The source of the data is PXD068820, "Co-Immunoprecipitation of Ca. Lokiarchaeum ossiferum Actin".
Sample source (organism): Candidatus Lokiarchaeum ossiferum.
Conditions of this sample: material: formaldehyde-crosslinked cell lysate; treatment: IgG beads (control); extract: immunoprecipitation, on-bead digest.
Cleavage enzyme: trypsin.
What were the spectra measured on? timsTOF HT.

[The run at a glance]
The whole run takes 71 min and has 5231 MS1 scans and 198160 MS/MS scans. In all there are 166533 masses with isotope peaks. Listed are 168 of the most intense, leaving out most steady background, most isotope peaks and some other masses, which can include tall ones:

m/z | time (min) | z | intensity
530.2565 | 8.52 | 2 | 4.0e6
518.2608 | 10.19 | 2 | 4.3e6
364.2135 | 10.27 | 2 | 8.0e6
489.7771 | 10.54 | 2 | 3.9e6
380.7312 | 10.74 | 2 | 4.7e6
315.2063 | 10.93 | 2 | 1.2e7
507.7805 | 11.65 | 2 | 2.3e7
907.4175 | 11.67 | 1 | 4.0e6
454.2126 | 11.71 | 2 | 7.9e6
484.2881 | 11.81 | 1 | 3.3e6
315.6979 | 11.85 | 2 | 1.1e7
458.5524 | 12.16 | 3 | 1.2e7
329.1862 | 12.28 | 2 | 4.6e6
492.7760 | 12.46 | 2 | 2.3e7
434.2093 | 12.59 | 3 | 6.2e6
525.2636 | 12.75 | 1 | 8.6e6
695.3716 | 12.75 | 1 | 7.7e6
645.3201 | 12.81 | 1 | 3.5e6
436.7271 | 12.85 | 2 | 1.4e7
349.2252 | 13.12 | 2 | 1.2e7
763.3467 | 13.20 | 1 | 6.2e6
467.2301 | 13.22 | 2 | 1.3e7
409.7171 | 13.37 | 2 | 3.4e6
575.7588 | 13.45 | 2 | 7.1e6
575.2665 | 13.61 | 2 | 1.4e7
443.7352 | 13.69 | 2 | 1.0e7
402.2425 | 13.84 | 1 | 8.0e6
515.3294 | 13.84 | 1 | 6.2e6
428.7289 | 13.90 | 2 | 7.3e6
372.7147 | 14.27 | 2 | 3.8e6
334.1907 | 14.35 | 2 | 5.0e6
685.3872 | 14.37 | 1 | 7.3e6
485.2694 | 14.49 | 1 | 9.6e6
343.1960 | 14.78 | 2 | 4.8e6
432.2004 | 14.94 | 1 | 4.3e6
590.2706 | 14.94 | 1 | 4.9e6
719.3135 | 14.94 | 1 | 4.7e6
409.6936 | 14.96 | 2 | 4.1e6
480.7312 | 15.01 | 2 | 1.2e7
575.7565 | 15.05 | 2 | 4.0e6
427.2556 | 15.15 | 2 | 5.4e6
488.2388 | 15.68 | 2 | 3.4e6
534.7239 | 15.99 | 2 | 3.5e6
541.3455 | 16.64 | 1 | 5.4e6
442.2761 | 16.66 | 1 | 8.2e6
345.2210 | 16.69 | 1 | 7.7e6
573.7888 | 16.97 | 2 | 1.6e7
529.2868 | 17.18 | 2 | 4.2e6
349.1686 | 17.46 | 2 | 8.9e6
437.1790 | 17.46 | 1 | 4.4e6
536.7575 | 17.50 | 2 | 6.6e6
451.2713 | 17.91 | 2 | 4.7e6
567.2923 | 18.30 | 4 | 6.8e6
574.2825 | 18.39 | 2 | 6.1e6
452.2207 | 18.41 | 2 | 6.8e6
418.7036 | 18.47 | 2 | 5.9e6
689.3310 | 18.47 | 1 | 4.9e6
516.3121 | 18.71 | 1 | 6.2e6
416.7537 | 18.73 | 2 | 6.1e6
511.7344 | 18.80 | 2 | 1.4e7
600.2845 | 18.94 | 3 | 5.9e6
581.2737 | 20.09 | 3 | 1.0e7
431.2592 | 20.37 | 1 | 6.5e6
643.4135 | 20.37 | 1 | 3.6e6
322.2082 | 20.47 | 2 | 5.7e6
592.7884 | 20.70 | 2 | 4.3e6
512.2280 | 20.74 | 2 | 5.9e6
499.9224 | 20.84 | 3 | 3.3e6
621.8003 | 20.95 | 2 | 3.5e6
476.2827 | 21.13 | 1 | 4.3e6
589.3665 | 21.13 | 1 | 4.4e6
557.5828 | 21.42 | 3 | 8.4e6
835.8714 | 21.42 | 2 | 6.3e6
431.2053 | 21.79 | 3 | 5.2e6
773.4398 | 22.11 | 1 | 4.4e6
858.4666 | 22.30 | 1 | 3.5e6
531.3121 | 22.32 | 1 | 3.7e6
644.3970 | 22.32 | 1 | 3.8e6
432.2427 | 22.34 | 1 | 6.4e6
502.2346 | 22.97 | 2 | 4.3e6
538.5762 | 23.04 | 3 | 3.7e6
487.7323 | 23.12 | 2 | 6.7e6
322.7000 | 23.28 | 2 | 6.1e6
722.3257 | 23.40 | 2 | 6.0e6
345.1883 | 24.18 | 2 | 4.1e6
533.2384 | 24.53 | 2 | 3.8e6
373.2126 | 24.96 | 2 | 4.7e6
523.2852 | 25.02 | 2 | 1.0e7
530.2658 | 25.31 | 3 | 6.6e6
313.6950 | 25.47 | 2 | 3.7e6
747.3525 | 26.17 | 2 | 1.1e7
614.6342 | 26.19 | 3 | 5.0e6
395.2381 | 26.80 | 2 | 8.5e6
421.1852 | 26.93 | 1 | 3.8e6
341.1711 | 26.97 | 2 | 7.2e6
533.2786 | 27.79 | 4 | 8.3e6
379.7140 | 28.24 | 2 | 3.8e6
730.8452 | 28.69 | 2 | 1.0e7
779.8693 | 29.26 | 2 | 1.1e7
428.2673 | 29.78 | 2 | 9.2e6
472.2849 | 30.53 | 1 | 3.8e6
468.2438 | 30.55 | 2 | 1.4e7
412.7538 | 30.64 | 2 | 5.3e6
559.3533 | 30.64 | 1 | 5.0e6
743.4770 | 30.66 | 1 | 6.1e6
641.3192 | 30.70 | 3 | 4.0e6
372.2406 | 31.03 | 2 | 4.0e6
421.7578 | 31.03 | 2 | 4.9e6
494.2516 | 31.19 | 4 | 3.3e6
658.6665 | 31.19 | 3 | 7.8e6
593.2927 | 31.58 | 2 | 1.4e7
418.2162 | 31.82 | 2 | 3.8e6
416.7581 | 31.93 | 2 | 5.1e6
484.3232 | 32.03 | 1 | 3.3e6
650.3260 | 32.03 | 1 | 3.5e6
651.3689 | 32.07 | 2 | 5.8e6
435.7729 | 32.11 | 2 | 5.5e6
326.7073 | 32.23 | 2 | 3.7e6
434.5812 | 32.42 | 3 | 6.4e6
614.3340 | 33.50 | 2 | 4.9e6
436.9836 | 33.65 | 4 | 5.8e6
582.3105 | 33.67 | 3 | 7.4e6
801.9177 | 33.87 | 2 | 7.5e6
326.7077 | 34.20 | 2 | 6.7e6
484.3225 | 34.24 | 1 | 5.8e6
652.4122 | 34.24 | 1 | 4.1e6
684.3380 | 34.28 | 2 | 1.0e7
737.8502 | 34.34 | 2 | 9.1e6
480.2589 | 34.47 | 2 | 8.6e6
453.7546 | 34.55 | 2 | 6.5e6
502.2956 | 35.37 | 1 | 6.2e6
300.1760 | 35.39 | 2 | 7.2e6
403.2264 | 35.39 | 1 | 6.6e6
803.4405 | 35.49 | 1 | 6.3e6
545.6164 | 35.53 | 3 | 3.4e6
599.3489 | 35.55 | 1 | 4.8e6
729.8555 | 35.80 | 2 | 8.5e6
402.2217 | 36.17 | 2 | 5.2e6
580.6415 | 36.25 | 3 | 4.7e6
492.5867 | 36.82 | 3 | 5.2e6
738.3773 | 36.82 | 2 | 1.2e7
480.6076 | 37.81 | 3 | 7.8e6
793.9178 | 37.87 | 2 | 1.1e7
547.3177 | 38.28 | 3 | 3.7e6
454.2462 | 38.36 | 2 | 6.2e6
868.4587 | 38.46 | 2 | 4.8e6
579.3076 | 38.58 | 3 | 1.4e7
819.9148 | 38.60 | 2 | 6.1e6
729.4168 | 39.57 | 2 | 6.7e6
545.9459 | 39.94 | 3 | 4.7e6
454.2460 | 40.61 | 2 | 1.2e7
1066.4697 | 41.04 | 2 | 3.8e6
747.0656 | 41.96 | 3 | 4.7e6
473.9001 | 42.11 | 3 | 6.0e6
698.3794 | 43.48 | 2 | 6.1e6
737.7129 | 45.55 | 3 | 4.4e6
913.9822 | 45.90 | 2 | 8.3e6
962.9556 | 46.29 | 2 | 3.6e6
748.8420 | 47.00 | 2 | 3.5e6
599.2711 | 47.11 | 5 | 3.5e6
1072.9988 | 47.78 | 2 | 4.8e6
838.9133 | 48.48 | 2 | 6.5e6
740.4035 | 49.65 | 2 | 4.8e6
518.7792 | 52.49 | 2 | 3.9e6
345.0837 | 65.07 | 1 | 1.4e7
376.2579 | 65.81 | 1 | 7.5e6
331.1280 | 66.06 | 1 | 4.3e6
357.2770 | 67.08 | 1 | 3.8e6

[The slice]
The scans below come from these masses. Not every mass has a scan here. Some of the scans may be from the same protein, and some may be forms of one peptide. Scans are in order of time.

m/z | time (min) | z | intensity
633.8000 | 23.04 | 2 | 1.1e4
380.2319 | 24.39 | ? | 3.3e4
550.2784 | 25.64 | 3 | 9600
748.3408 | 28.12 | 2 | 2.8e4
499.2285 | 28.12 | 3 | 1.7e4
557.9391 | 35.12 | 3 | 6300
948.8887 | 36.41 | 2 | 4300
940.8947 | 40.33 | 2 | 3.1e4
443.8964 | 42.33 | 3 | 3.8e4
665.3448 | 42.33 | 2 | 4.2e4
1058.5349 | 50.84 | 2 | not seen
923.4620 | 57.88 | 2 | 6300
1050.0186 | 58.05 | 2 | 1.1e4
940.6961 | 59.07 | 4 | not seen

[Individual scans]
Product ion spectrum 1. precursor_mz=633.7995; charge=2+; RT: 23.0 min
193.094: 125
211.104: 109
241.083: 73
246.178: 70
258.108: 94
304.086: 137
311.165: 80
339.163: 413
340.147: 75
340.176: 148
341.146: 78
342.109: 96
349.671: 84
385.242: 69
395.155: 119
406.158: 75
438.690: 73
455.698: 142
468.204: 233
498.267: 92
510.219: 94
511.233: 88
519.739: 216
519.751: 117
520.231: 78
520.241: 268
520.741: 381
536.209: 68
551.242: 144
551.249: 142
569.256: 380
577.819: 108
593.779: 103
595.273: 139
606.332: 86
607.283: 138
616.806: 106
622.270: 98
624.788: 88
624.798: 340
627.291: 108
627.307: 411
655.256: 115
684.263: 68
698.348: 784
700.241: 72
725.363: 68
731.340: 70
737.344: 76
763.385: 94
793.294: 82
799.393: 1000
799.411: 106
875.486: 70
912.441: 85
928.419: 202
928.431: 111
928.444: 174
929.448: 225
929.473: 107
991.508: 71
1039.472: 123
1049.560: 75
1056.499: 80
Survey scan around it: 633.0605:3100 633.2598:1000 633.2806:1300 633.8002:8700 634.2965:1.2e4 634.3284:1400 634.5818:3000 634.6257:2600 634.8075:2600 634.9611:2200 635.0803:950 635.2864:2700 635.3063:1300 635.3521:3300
Fragment annotation: y2 +VK = 246.178 | y4 +DH = 498.267 | y5 +E = 627.307 | y6 +A = 698.348 | y6^2 = 349.671 | y7 +T = 799.393 | y8 +E = 928.431 | y9 +Q = 1056.499 | b2 +(pyro)-QV = 211.104 | b3 +Q = 339.163 | b4 +E = 468.204 | b5 +T = 569.256 | y9-NH3 = 1039.472 | y9-H2O^2 = 519.751 | y9-NH3^2 = 520.241 | b2-H2O = 193.094 | b5-H2O = 551.249 | b6-H2O = 622.270 | a3 = 311.165 | p-H2O^2 = 624.798 | internal-QE = 258.108
Candidate: (pyro)-QVQETAEDHVK
Match probability: 99%

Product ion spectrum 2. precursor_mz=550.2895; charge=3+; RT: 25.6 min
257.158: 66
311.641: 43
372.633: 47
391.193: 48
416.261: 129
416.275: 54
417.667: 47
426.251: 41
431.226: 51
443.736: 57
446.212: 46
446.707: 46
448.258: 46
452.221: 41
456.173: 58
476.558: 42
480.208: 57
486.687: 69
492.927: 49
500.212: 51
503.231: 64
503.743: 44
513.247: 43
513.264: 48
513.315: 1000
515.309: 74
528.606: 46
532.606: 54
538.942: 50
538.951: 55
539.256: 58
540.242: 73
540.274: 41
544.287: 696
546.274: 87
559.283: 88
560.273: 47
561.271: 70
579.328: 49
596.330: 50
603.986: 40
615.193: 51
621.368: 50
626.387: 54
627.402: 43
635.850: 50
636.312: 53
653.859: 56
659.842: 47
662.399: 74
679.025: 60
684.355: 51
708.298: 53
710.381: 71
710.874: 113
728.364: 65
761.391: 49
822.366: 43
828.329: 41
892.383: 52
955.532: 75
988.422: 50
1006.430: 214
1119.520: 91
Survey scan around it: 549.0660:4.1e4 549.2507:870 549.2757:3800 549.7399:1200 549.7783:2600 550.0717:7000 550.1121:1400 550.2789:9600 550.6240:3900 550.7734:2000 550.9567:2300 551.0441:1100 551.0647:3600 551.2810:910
Fragment annotation: y4 = 416.261 | y5 +P = 513.315 | y5^2 = 257.158 | y6 +L = 626.387 | y9 +SQN = 955.532 | y11^2 +VH = 596.330 | y13^2 +NN = 710.381 | b5-H2O = 539.256 | b5-NH3 = 540.242 | b8-NH3 = 892.383 | b8-H2O^2 = 446.212 | b8-NH3^2 = 446.707 | b9-NH3 = 1006.430 | b9-H2O^2 = 503.231 | b10-NH3 = 1119.520 | b10-NH3^2 = 560.273 | p-H2O^3 = 544.287 | internal-VHSQ = 452.221
Candidate: QTNNVHSQNLPIAGR
Match probability: 90%

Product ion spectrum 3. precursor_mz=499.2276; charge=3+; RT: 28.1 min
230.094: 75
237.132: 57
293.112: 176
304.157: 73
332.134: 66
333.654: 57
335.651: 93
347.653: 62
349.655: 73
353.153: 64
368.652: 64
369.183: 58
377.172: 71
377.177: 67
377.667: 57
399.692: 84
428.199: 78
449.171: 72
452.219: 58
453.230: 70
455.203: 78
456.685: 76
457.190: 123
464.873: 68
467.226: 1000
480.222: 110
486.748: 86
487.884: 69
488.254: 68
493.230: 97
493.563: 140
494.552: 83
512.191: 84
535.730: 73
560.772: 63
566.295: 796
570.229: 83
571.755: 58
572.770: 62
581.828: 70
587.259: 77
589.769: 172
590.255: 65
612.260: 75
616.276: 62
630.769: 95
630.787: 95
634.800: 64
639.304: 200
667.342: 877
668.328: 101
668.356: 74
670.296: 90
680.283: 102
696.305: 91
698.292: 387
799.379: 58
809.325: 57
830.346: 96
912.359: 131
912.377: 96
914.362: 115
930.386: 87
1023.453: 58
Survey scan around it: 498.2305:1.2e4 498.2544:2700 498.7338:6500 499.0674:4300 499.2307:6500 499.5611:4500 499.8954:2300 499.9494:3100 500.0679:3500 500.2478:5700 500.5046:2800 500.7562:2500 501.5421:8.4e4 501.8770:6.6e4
Fragment annotation: y2 +ER = 304.157 | y3 +Y = 467.226 | y4 +V = 566.295 | y5 +T = 667.342 | y6^2 +M = 399.692 | y9^2 +HDQ = 589.769 | y10^2 +V = 639.304 | b4 = 455.203 | b5 +D = 570.229 | b6 +Q = 698.292 | b6^2 = 349.655 | b8 +MT = 930.386 | y8-H2O = 1023.453 | y10-NH3^2 = 630.787 | y11-NH3^2 = 696.305 | b6-H2O = 680.283 | b8-H2O = 912.377 | b8-H2O^2 = 456.685 | a6 = 670.296 | p-H2O^3 = 493.230 | internal-YE = 293.112 | internal-VHDQ = 480.222 | internal-HDQM = 512.191 | p-H2O^3 isotope = 493.563
Candidate: SMVHDQMTVYER
Match probability: 99%

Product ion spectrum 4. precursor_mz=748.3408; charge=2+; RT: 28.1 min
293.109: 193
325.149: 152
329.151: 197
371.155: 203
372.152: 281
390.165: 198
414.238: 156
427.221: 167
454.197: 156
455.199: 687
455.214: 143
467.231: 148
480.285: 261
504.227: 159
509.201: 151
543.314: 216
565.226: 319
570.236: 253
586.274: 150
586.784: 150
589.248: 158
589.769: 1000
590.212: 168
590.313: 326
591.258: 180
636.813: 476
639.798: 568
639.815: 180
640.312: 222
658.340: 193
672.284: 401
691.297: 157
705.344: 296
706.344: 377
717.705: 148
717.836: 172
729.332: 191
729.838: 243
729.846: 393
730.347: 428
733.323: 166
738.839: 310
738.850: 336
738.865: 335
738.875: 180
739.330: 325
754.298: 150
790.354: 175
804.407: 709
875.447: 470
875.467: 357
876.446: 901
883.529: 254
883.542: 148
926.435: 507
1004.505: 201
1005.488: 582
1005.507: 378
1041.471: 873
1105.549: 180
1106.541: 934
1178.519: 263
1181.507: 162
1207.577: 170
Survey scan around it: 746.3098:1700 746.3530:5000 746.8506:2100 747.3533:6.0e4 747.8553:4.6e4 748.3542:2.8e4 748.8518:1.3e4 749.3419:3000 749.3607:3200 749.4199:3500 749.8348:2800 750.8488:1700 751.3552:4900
The same neutral mass as scan 3, at another charge and at about the same time. Shared peaks include scan 3's b4, b5, y3 and y9^2.
Fragment annotation: y3 +YER = 467.231 | y7 = 926.435 | y8 +D = 1041.471 | y9 +H = 1178.519 | y9^2 = 589.769 | b4 = 455.214 | b5 +D = 570.236 | p-H2O^2 = 739.330
Candidate: SMVHDQMTVYER
Match probability: 90%
Likely co-fragmented peptide: GETTTEAVDAATAEK (2+), giving y6 = 590.313 | y7 = 705.344 | y9 = 875.447 | y11 = 1105.549

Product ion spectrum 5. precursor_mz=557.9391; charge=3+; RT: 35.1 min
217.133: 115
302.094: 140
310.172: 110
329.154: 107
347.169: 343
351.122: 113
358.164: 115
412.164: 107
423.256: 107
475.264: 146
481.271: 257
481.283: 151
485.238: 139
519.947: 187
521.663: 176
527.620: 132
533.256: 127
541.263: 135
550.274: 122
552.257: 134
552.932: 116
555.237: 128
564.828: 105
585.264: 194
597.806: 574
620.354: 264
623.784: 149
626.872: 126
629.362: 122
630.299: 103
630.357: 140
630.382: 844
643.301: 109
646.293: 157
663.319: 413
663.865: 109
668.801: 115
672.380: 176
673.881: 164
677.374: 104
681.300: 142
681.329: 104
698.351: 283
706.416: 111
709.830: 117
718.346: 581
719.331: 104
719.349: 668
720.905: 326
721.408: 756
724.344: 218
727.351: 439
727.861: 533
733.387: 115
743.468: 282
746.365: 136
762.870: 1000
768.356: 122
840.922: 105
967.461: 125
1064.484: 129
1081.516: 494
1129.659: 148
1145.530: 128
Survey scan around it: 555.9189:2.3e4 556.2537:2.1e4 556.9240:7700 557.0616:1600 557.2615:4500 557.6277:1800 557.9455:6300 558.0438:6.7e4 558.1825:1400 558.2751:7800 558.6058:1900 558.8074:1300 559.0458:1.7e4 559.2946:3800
Fragment annotation: y2 +YK = 310.172 | y3 +L = 423.256 | y6 +GDE = 724.344 | y8 +DK = 967.461 | y9 +N = 1081.516 | y9^2 = 541.263 | y10^2 +I = 597.806 | y11^2 +M = 663.319 | y12^2 +Q = 727.351 | y12^3 = 485.238 | y13^2 +A = 762.870 | b3 +FAQ = 347.169 | y9-NH3 = 1064.484 | y12-H2O^2 = 718.346 | b3-H2O = 329.154 | p-NH3^3 = 552.257 | internal-GDE = 302.094
Candidate: FAQMINDKGDELYK
Match probability: 99%

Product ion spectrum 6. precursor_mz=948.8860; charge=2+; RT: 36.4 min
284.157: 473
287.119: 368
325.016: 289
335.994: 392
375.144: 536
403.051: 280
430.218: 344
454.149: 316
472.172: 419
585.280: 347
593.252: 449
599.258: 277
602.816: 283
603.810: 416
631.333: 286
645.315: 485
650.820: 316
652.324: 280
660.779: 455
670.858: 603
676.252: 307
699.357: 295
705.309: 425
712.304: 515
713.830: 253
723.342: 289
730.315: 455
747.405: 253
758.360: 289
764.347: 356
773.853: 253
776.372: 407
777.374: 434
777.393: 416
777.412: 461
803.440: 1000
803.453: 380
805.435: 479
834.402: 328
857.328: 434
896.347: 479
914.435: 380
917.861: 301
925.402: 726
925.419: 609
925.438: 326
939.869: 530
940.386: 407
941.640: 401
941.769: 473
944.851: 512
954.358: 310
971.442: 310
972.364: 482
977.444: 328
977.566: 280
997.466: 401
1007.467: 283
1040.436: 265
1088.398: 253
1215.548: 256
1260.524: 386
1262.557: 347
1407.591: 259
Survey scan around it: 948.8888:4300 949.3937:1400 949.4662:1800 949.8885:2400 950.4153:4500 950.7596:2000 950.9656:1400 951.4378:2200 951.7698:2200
Fragment annotation: y8 = 925.419 | y9 +D = 1040.436 | y11 +GY = 1260.524 | y12 +F = 1407.591 | b4 = 375.144 | b8 = 857.328 | b9 +D = 972.364 | y10-H2O^2 = 593.252 | y16-H2O^2 = 896.347 | b5-H2O = 472.172 | b7-H2O = 676.252 | b9-H2O = 954.358 | p-H2O^2 = 939.869 | p-NH3^2 = 940.386
Candidate: STADDFGYDPYM(ox)QGTGR
Match probability: 90%

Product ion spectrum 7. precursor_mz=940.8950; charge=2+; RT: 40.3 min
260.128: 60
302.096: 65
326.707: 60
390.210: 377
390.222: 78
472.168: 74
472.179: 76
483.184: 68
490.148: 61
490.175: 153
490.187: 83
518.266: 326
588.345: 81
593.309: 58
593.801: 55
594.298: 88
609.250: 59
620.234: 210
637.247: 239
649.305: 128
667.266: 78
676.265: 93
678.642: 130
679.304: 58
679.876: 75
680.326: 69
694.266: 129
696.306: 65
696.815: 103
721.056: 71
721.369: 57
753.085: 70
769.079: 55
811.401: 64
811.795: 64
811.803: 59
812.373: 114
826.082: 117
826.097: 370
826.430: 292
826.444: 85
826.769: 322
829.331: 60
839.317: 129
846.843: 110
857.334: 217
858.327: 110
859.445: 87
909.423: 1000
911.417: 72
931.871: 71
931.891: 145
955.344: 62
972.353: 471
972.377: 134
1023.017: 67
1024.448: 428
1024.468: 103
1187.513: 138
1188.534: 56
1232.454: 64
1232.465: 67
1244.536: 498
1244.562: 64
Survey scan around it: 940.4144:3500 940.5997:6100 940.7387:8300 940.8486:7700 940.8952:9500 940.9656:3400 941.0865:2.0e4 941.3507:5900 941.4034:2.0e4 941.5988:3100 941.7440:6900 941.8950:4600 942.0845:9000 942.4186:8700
Relative to scan 6, the neutral mass is about 15.98 Da lighter. Recurring here: that scan's b8 and b9. Shifted by that mass: that scan's y8 to 909.423, y9 to 1024.448, y11 to 1244.536.
Fragment annotation: y4 = 390.210 | y5 +Q = 518.266 | y6 +M = 649.305 | y7 +Y = 812.373 | y8 +P = 909.423 | y9 +D = 1024.448 | y10 +Y = 1187.513 | y11 +G = 1244.536 | y12^2 +F = 696.306 | y15^2 +ADD = 846.843 | b3 +STA = 260.128 | b5 +DD = 490.175 | b6 +F = 637.247 | b7 +G = 694.266 | b8 +Y = 857.334 | b9 +D = 972.353 | b11 +PY = 1232.465 | b5-H2O = 472.168 | b7-H2O = 676.265 | b8-H2O = 839.317 | a6 = 609.250 | a8 = 829.331 | p-H2O^2 = 931.891 | internal-ADD = 302.096 | internal-DFGY = 483.184
Candidate: STADDFGYDPYMQGTGR
Match probability: 99%

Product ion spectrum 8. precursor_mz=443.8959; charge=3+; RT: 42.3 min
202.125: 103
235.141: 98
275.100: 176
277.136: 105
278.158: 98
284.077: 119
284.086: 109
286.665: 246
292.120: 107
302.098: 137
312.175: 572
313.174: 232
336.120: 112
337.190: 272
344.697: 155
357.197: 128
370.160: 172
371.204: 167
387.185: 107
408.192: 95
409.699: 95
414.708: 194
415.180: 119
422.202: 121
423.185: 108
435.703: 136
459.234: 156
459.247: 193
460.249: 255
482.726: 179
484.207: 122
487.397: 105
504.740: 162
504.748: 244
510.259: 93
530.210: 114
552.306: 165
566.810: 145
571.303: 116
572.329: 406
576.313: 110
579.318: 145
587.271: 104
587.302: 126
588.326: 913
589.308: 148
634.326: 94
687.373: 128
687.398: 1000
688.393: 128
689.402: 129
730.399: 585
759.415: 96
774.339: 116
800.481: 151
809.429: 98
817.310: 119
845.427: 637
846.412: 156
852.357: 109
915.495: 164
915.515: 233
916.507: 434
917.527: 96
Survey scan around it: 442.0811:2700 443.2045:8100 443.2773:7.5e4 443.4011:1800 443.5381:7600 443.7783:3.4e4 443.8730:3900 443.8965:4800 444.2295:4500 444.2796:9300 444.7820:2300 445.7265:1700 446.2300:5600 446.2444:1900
Fragment annotation: y2 +HR = 312.175 | y4 +YL = 588.326 | y5 +V = 687.398 | y6 +L = 800.481 | y7 +D = 915.495 | y9^2 +EI = 579.318 | b3 +GDE = 302.098 | b4 +I = 415.180 | b5 +D = 530.210 | y4-NH3 = 571.303 | b3-H2O = 284.086 | a4 = 387.185
Candidate: GDEIDLVYLHR
Match probability: 99%

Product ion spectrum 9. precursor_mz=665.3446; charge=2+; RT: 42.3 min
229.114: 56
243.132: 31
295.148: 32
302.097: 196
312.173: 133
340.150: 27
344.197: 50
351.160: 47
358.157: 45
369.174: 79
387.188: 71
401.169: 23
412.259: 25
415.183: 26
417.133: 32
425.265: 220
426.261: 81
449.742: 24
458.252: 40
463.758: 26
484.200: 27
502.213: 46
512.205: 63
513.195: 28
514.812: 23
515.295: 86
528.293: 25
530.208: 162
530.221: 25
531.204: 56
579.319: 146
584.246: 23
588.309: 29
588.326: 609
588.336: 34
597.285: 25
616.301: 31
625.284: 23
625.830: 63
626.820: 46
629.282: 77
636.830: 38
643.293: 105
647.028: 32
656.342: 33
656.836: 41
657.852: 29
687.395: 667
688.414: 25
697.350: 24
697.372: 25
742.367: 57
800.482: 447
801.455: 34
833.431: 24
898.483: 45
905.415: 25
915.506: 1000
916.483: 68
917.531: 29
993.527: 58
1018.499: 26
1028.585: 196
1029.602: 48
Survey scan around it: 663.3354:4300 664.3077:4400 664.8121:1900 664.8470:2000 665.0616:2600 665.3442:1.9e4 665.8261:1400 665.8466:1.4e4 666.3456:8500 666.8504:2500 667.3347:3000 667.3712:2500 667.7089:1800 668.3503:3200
The same neutral mass as scan 8, in a different charge state and at about the same time. The peaks in common include that scan's b4, b5, y2, y4, y5, y6, y7 and y9^2.
Fragment annotation: y2 +HR = 312.173 | y3 +L = 425.265 | y4 +Y = 588.326 | y5 +V = 687.395 | y5^2 = 344.197 | y6 +L = 800.482 | y7 +D = 915.506 | y7^2 = 458.252 | y8 +I = 1028.585 | y9^2 +E = 579.319 | y10^2 +D = 636.830 | b3 +GDE = 302.097 | b4 +I = 415.183 | b5 +D = 530.208 | b6 +L = 643.293 | b7 +V = 742.367 | b8 +Y = 905.415 | b9 +L = 1018.499 | y2-NH3 = 295.148 | y7-NH3 = 898.483 | y7-NH3^2 = 449.742 | b5-H2O = 512.205 | b6-H2O = 625.284 | a4 = 387.188 | a5 = 502.213 | p-H2O^2 = 656.342 | p-NH3^2 = 656.836 | internal-EI = 243.132 | internal-DEI-H2O = 340.150 | internal-DEI = 358.157
Candidate: GDEIDLVYLHR
Match probability: 99%

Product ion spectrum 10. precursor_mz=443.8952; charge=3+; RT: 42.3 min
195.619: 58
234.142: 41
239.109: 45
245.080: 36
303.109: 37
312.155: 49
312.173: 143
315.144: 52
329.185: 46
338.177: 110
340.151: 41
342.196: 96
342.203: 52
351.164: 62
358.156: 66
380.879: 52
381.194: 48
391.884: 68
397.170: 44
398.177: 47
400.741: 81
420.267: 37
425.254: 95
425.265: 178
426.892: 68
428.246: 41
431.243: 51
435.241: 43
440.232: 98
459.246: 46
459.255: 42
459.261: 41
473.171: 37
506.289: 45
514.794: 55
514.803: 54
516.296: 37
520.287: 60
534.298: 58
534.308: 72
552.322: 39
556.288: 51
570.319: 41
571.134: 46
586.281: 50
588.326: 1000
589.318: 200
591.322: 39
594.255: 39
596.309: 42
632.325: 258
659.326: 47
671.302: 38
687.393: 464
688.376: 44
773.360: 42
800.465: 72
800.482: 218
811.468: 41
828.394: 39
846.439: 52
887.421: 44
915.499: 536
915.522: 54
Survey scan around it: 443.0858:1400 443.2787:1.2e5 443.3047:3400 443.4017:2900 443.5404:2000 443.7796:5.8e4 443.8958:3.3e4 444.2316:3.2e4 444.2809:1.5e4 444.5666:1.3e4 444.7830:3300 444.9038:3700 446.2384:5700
Same precursor as scan 8 and at about the same time. The peaks in common include that scan's y2, y4, y5, y6 and y7.
Fragment annotation: y2 +HR = 312.173 | y3 +L = 425.265 | y4 +Y = 588.326 | y5 +V = 687.393 | y6 +L = 800.482 | y6^2 = 400.741 | y7 +D = 915.499 | y8^2 +I = 514.794 | y8-NH3^2 = 506.289 | y9-H2O^2 = 570.319 | b4-H2O = 397.170 | b8-H2O = 887.421 | internal-IDL = 342.203
Candidate: GDEIDLVYLHR
Match probability: 99%

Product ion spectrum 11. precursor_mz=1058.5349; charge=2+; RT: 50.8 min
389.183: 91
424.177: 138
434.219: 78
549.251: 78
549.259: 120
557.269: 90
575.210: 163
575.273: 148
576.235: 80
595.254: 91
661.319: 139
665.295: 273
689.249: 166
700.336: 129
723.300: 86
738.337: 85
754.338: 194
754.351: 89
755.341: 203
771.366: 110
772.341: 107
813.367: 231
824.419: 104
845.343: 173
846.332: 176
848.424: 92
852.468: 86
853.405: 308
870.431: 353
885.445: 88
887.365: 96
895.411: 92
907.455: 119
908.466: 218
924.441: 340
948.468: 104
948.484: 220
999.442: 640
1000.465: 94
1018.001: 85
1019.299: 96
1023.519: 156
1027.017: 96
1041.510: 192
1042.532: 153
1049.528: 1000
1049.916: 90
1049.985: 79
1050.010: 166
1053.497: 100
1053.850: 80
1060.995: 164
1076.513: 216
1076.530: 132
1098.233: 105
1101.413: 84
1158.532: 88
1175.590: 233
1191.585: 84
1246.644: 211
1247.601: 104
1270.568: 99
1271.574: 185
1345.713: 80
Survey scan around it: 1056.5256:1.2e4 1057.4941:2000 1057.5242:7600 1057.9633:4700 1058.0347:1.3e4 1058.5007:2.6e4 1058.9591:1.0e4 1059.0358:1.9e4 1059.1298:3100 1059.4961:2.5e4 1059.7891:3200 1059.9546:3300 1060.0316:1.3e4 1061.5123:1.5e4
Fragment annotation: y4 = 661.319 | y7 +STV = 948.468 | y9 +GA = 1076.530 | y10 +V = 1175.590 | y11 +A = 1246.644 | y12 +V = 1345.713 | b7 = 700.336 | b8 +A = 771.366 | b9 +V = 870.431 | b4-NH3 = 424.177 | b8-NH3 = 754.338 | b9-NH3 = 853.405 | b10-NH3 = 924.441 | b11-NH3 = 1023.519 | p-H2O^2 = 1049.528 | p-NH3^2 = 1050.010
Candidate: QPSQSTAAVAVGASTVNWWR
Match probability: 90%

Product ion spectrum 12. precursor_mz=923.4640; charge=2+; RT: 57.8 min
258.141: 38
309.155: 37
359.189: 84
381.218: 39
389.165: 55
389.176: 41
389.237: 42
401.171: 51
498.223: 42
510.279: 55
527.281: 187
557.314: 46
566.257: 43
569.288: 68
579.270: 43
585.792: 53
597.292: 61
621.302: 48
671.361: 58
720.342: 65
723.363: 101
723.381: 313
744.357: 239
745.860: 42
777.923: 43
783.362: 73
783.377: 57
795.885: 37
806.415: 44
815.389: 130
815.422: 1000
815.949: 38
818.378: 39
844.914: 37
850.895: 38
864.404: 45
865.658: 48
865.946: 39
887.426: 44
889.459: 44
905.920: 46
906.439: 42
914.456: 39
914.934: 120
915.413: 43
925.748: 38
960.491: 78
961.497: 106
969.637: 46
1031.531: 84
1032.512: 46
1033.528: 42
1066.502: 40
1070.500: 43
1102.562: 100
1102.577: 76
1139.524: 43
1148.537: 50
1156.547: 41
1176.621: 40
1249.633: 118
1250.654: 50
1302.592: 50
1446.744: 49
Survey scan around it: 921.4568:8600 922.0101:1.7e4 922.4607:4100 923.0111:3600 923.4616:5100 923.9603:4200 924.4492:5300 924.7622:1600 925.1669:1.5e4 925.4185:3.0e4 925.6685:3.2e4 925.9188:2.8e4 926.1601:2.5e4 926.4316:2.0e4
Fragment annotation: y3 +LEK = 389.237 | y7 = 889.459 | y8 +A = 960.491 | y9 +A = 1031.531 | y10 +A = 1102.562 | y11 +F = 1249.633 | y13^2 +PV = 723.381 | y15^2 +PS = 815.422 | y16^2 +T = 865.946 | b4 = 401.171 | b5 +P = 498.223 | b6 +V = 597.292 | b7 +F = 744.357 | b8 +A = 815.389 | y2-H2O = 258.141 | y15-H2O^2 = 806.415 | b6-H2O = 579.270 | p-H2O^2 = 914.456 | p-NH3^2 = 914.934
Candidate: DTPSPVFAAAEEEILEK
Match probability: 99%

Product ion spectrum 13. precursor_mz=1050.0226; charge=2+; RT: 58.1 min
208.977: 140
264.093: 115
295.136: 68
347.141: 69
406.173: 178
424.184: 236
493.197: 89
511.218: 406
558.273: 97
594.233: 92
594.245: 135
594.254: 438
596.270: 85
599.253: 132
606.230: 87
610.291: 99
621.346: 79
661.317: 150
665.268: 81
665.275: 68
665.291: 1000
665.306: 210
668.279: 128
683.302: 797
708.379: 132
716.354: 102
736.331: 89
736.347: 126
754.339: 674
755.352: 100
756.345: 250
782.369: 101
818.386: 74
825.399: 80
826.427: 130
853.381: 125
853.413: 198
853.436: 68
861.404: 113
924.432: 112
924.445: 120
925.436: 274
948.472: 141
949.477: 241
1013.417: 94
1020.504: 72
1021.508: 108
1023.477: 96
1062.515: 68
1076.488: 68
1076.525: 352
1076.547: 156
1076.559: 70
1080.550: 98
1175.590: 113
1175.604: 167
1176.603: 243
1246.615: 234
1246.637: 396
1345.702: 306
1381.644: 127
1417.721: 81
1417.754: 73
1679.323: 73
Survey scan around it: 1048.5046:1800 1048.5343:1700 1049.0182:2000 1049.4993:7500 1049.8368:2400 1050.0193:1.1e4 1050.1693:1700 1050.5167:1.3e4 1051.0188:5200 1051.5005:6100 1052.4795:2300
Compared with scan 11, this peptide measures about 17.02 Da lighter. Shared peaks include that scan's y4, y7, y9, y10, y11 and y12. Moved by the same mass: that scan's b7 to 683.302, b8 to 754.339, b9 to 853.413.
Fragment annotation: y4 = 661.317 | y7 +STV = 948.472 | y9 +GA = 1076.525 | y10 +V = 1175.590 | y11 +A = 1246.637 | y12 +V = 1345.702 | b4 = 424.184 | b5 +S = 511.218 | b7 +TA = 683.302 | b8 +A = 754.339 | b9 +V = 853.413 | b10 +A = 924.445 | b12 +VG = 1080.550 | b4-H2O = 406.173 | b5-H2O = 493.197 | b6-H2O = 594.254 | b7-H2O = 665.291 | b8-H2O = 736.331 | b12-H2O = 1062.515
Candidate: (pyro)-QPSQSTAAVAVGASTVNWWR
Match probability: 99%

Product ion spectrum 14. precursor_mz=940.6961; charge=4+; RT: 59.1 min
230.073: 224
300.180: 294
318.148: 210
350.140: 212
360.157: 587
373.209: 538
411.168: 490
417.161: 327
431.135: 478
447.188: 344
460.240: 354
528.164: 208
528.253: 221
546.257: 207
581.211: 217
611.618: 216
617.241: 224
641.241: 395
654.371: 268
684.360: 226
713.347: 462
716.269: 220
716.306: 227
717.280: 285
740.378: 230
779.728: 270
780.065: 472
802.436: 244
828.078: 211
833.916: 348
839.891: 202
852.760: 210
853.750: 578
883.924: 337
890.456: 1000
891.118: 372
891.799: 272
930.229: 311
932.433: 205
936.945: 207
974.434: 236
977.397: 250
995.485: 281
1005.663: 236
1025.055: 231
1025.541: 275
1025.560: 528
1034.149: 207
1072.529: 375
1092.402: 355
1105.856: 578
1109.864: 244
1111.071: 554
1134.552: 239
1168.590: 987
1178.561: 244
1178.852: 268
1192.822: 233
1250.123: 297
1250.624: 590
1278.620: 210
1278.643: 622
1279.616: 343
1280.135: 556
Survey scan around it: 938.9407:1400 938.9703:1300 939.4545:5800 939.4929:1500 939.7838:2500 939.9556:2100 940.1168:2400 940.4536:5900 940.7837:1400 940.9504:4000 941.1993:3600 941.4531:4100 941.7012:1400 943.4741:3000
Fragment annotation: y6 = 654.371 | y13^2 = 713.347 | y15^2 +QI = 833.916 | y16^2 +I = 890.456 | y19^2 +GIV = 1025.055 | y21^2 +GD = 1111.071 | y22^2 +D = 1168.590 | y23^2 +Y = 1250.123 | y24^2 +G = 1278.620 | y24^3 = 852.760 | y28^3 = 995.485 | b3 +EVM = 360.157 | b4 +S = 447.188 | b5 +V = 546.257 | b5-H2O = 528.253 | internal-VMS = 318.148 | internal-SVDD = 417.161 | y19^2 isotope = 1025.560 | y23^2 isotope = 1250.624
Candidate: EVMSVDDAEDLGYDGDGIVIQIHDTGVDFGHTALR
Match probability: 90%

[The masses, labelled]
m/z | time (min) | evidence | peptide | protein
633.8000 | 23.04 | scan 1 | (pyro)-QVQETAEDHVK | Tetratricopeptide repeat protein (A0ABY6HSM3)
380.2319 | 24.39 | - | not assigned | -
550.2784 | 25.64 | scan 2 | QTNNVHSQNLPIAGR | Proteasome assembly chaperone family protein (A0ABY6HXJ8)
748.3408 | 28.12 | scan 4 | SMVHDQMTVYER | Tetratricopeptide repeat protein (A0ABY6HSM3)
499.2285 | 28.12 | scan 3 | SMVHDQMTVYER | Tetratricopeptide repeat protein (A0ABY6HSM3)
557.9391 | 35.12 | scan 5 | FAQMINDKGDELYK | Tetratricopeptide repeat protein (A0ABY6HSM3)
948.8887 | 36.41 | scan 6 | STADDFGYDPYM(ox)QGTGR | Peptidase S8/S53 domain-containing protein (A0ABY6HNV3)
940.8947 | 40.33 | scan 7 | STADDFGYDPYMQGTGR | Peptidase S8/S53 domain-containing protein (A0ABY6HNV3)
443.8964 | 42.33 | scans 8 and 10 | GDEIDLVYLHR | Peptidase S8/S53 domain-containing protein (A0ABY6HNV3)
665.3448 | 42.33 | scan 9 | GDEIDLVYLHR | Peptidase S8/S53 domain-containing protein (A0ABY6HNV3)
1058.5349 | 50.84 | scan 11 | QPSQSTAAVAVGASTVNWWR | Peptidase S8/S53 domain-containing protein (A0ABY6HNV3)
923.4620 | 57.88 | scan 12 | DTPSPVFAAAEEEILEK | Proteasome assembly chaperone family protein (A0ABY6HXJ8)
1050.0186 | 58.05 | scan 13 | (pyro)-QPSQSTAAVAVGASTVNWWR | Peptidase S8/S53 domain-containing protein (A0ABY6HNV3)
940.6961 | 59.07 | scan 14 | EVMSVDDAEDLGYDGDGIVIQIHDTGVDFGHTALR | Peptidase S8/S53 domain-containing protein (A0ABY6HNV3)

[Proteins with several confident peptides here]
- Scans 1, 3, 4 and 5: 3 peptides of Tetratricopeptide repeat protein (NEF87_002794, A0ABY6HSM3). These scans cover residues 122-132, 161-172 and 281-294 of its 445 residues.
- Scans 2 and 12: 2 peptides of Proteasome assembly chaperone family protein (NEF87_004525, A0ABY6HXJ8). These scans cover residues 153-169 and 255-269 of its 273 residues.
- Scans 6, 7, 8, 9, 10, 11, 13 and 14: 4 peptides of Peptidase S8/S53 domain-containing protein (NEF87_001474, A0ABY6HNV3). These scans cover residues 191-225, 608-627, 726-742 and 1647-1657 of its 1712 residues.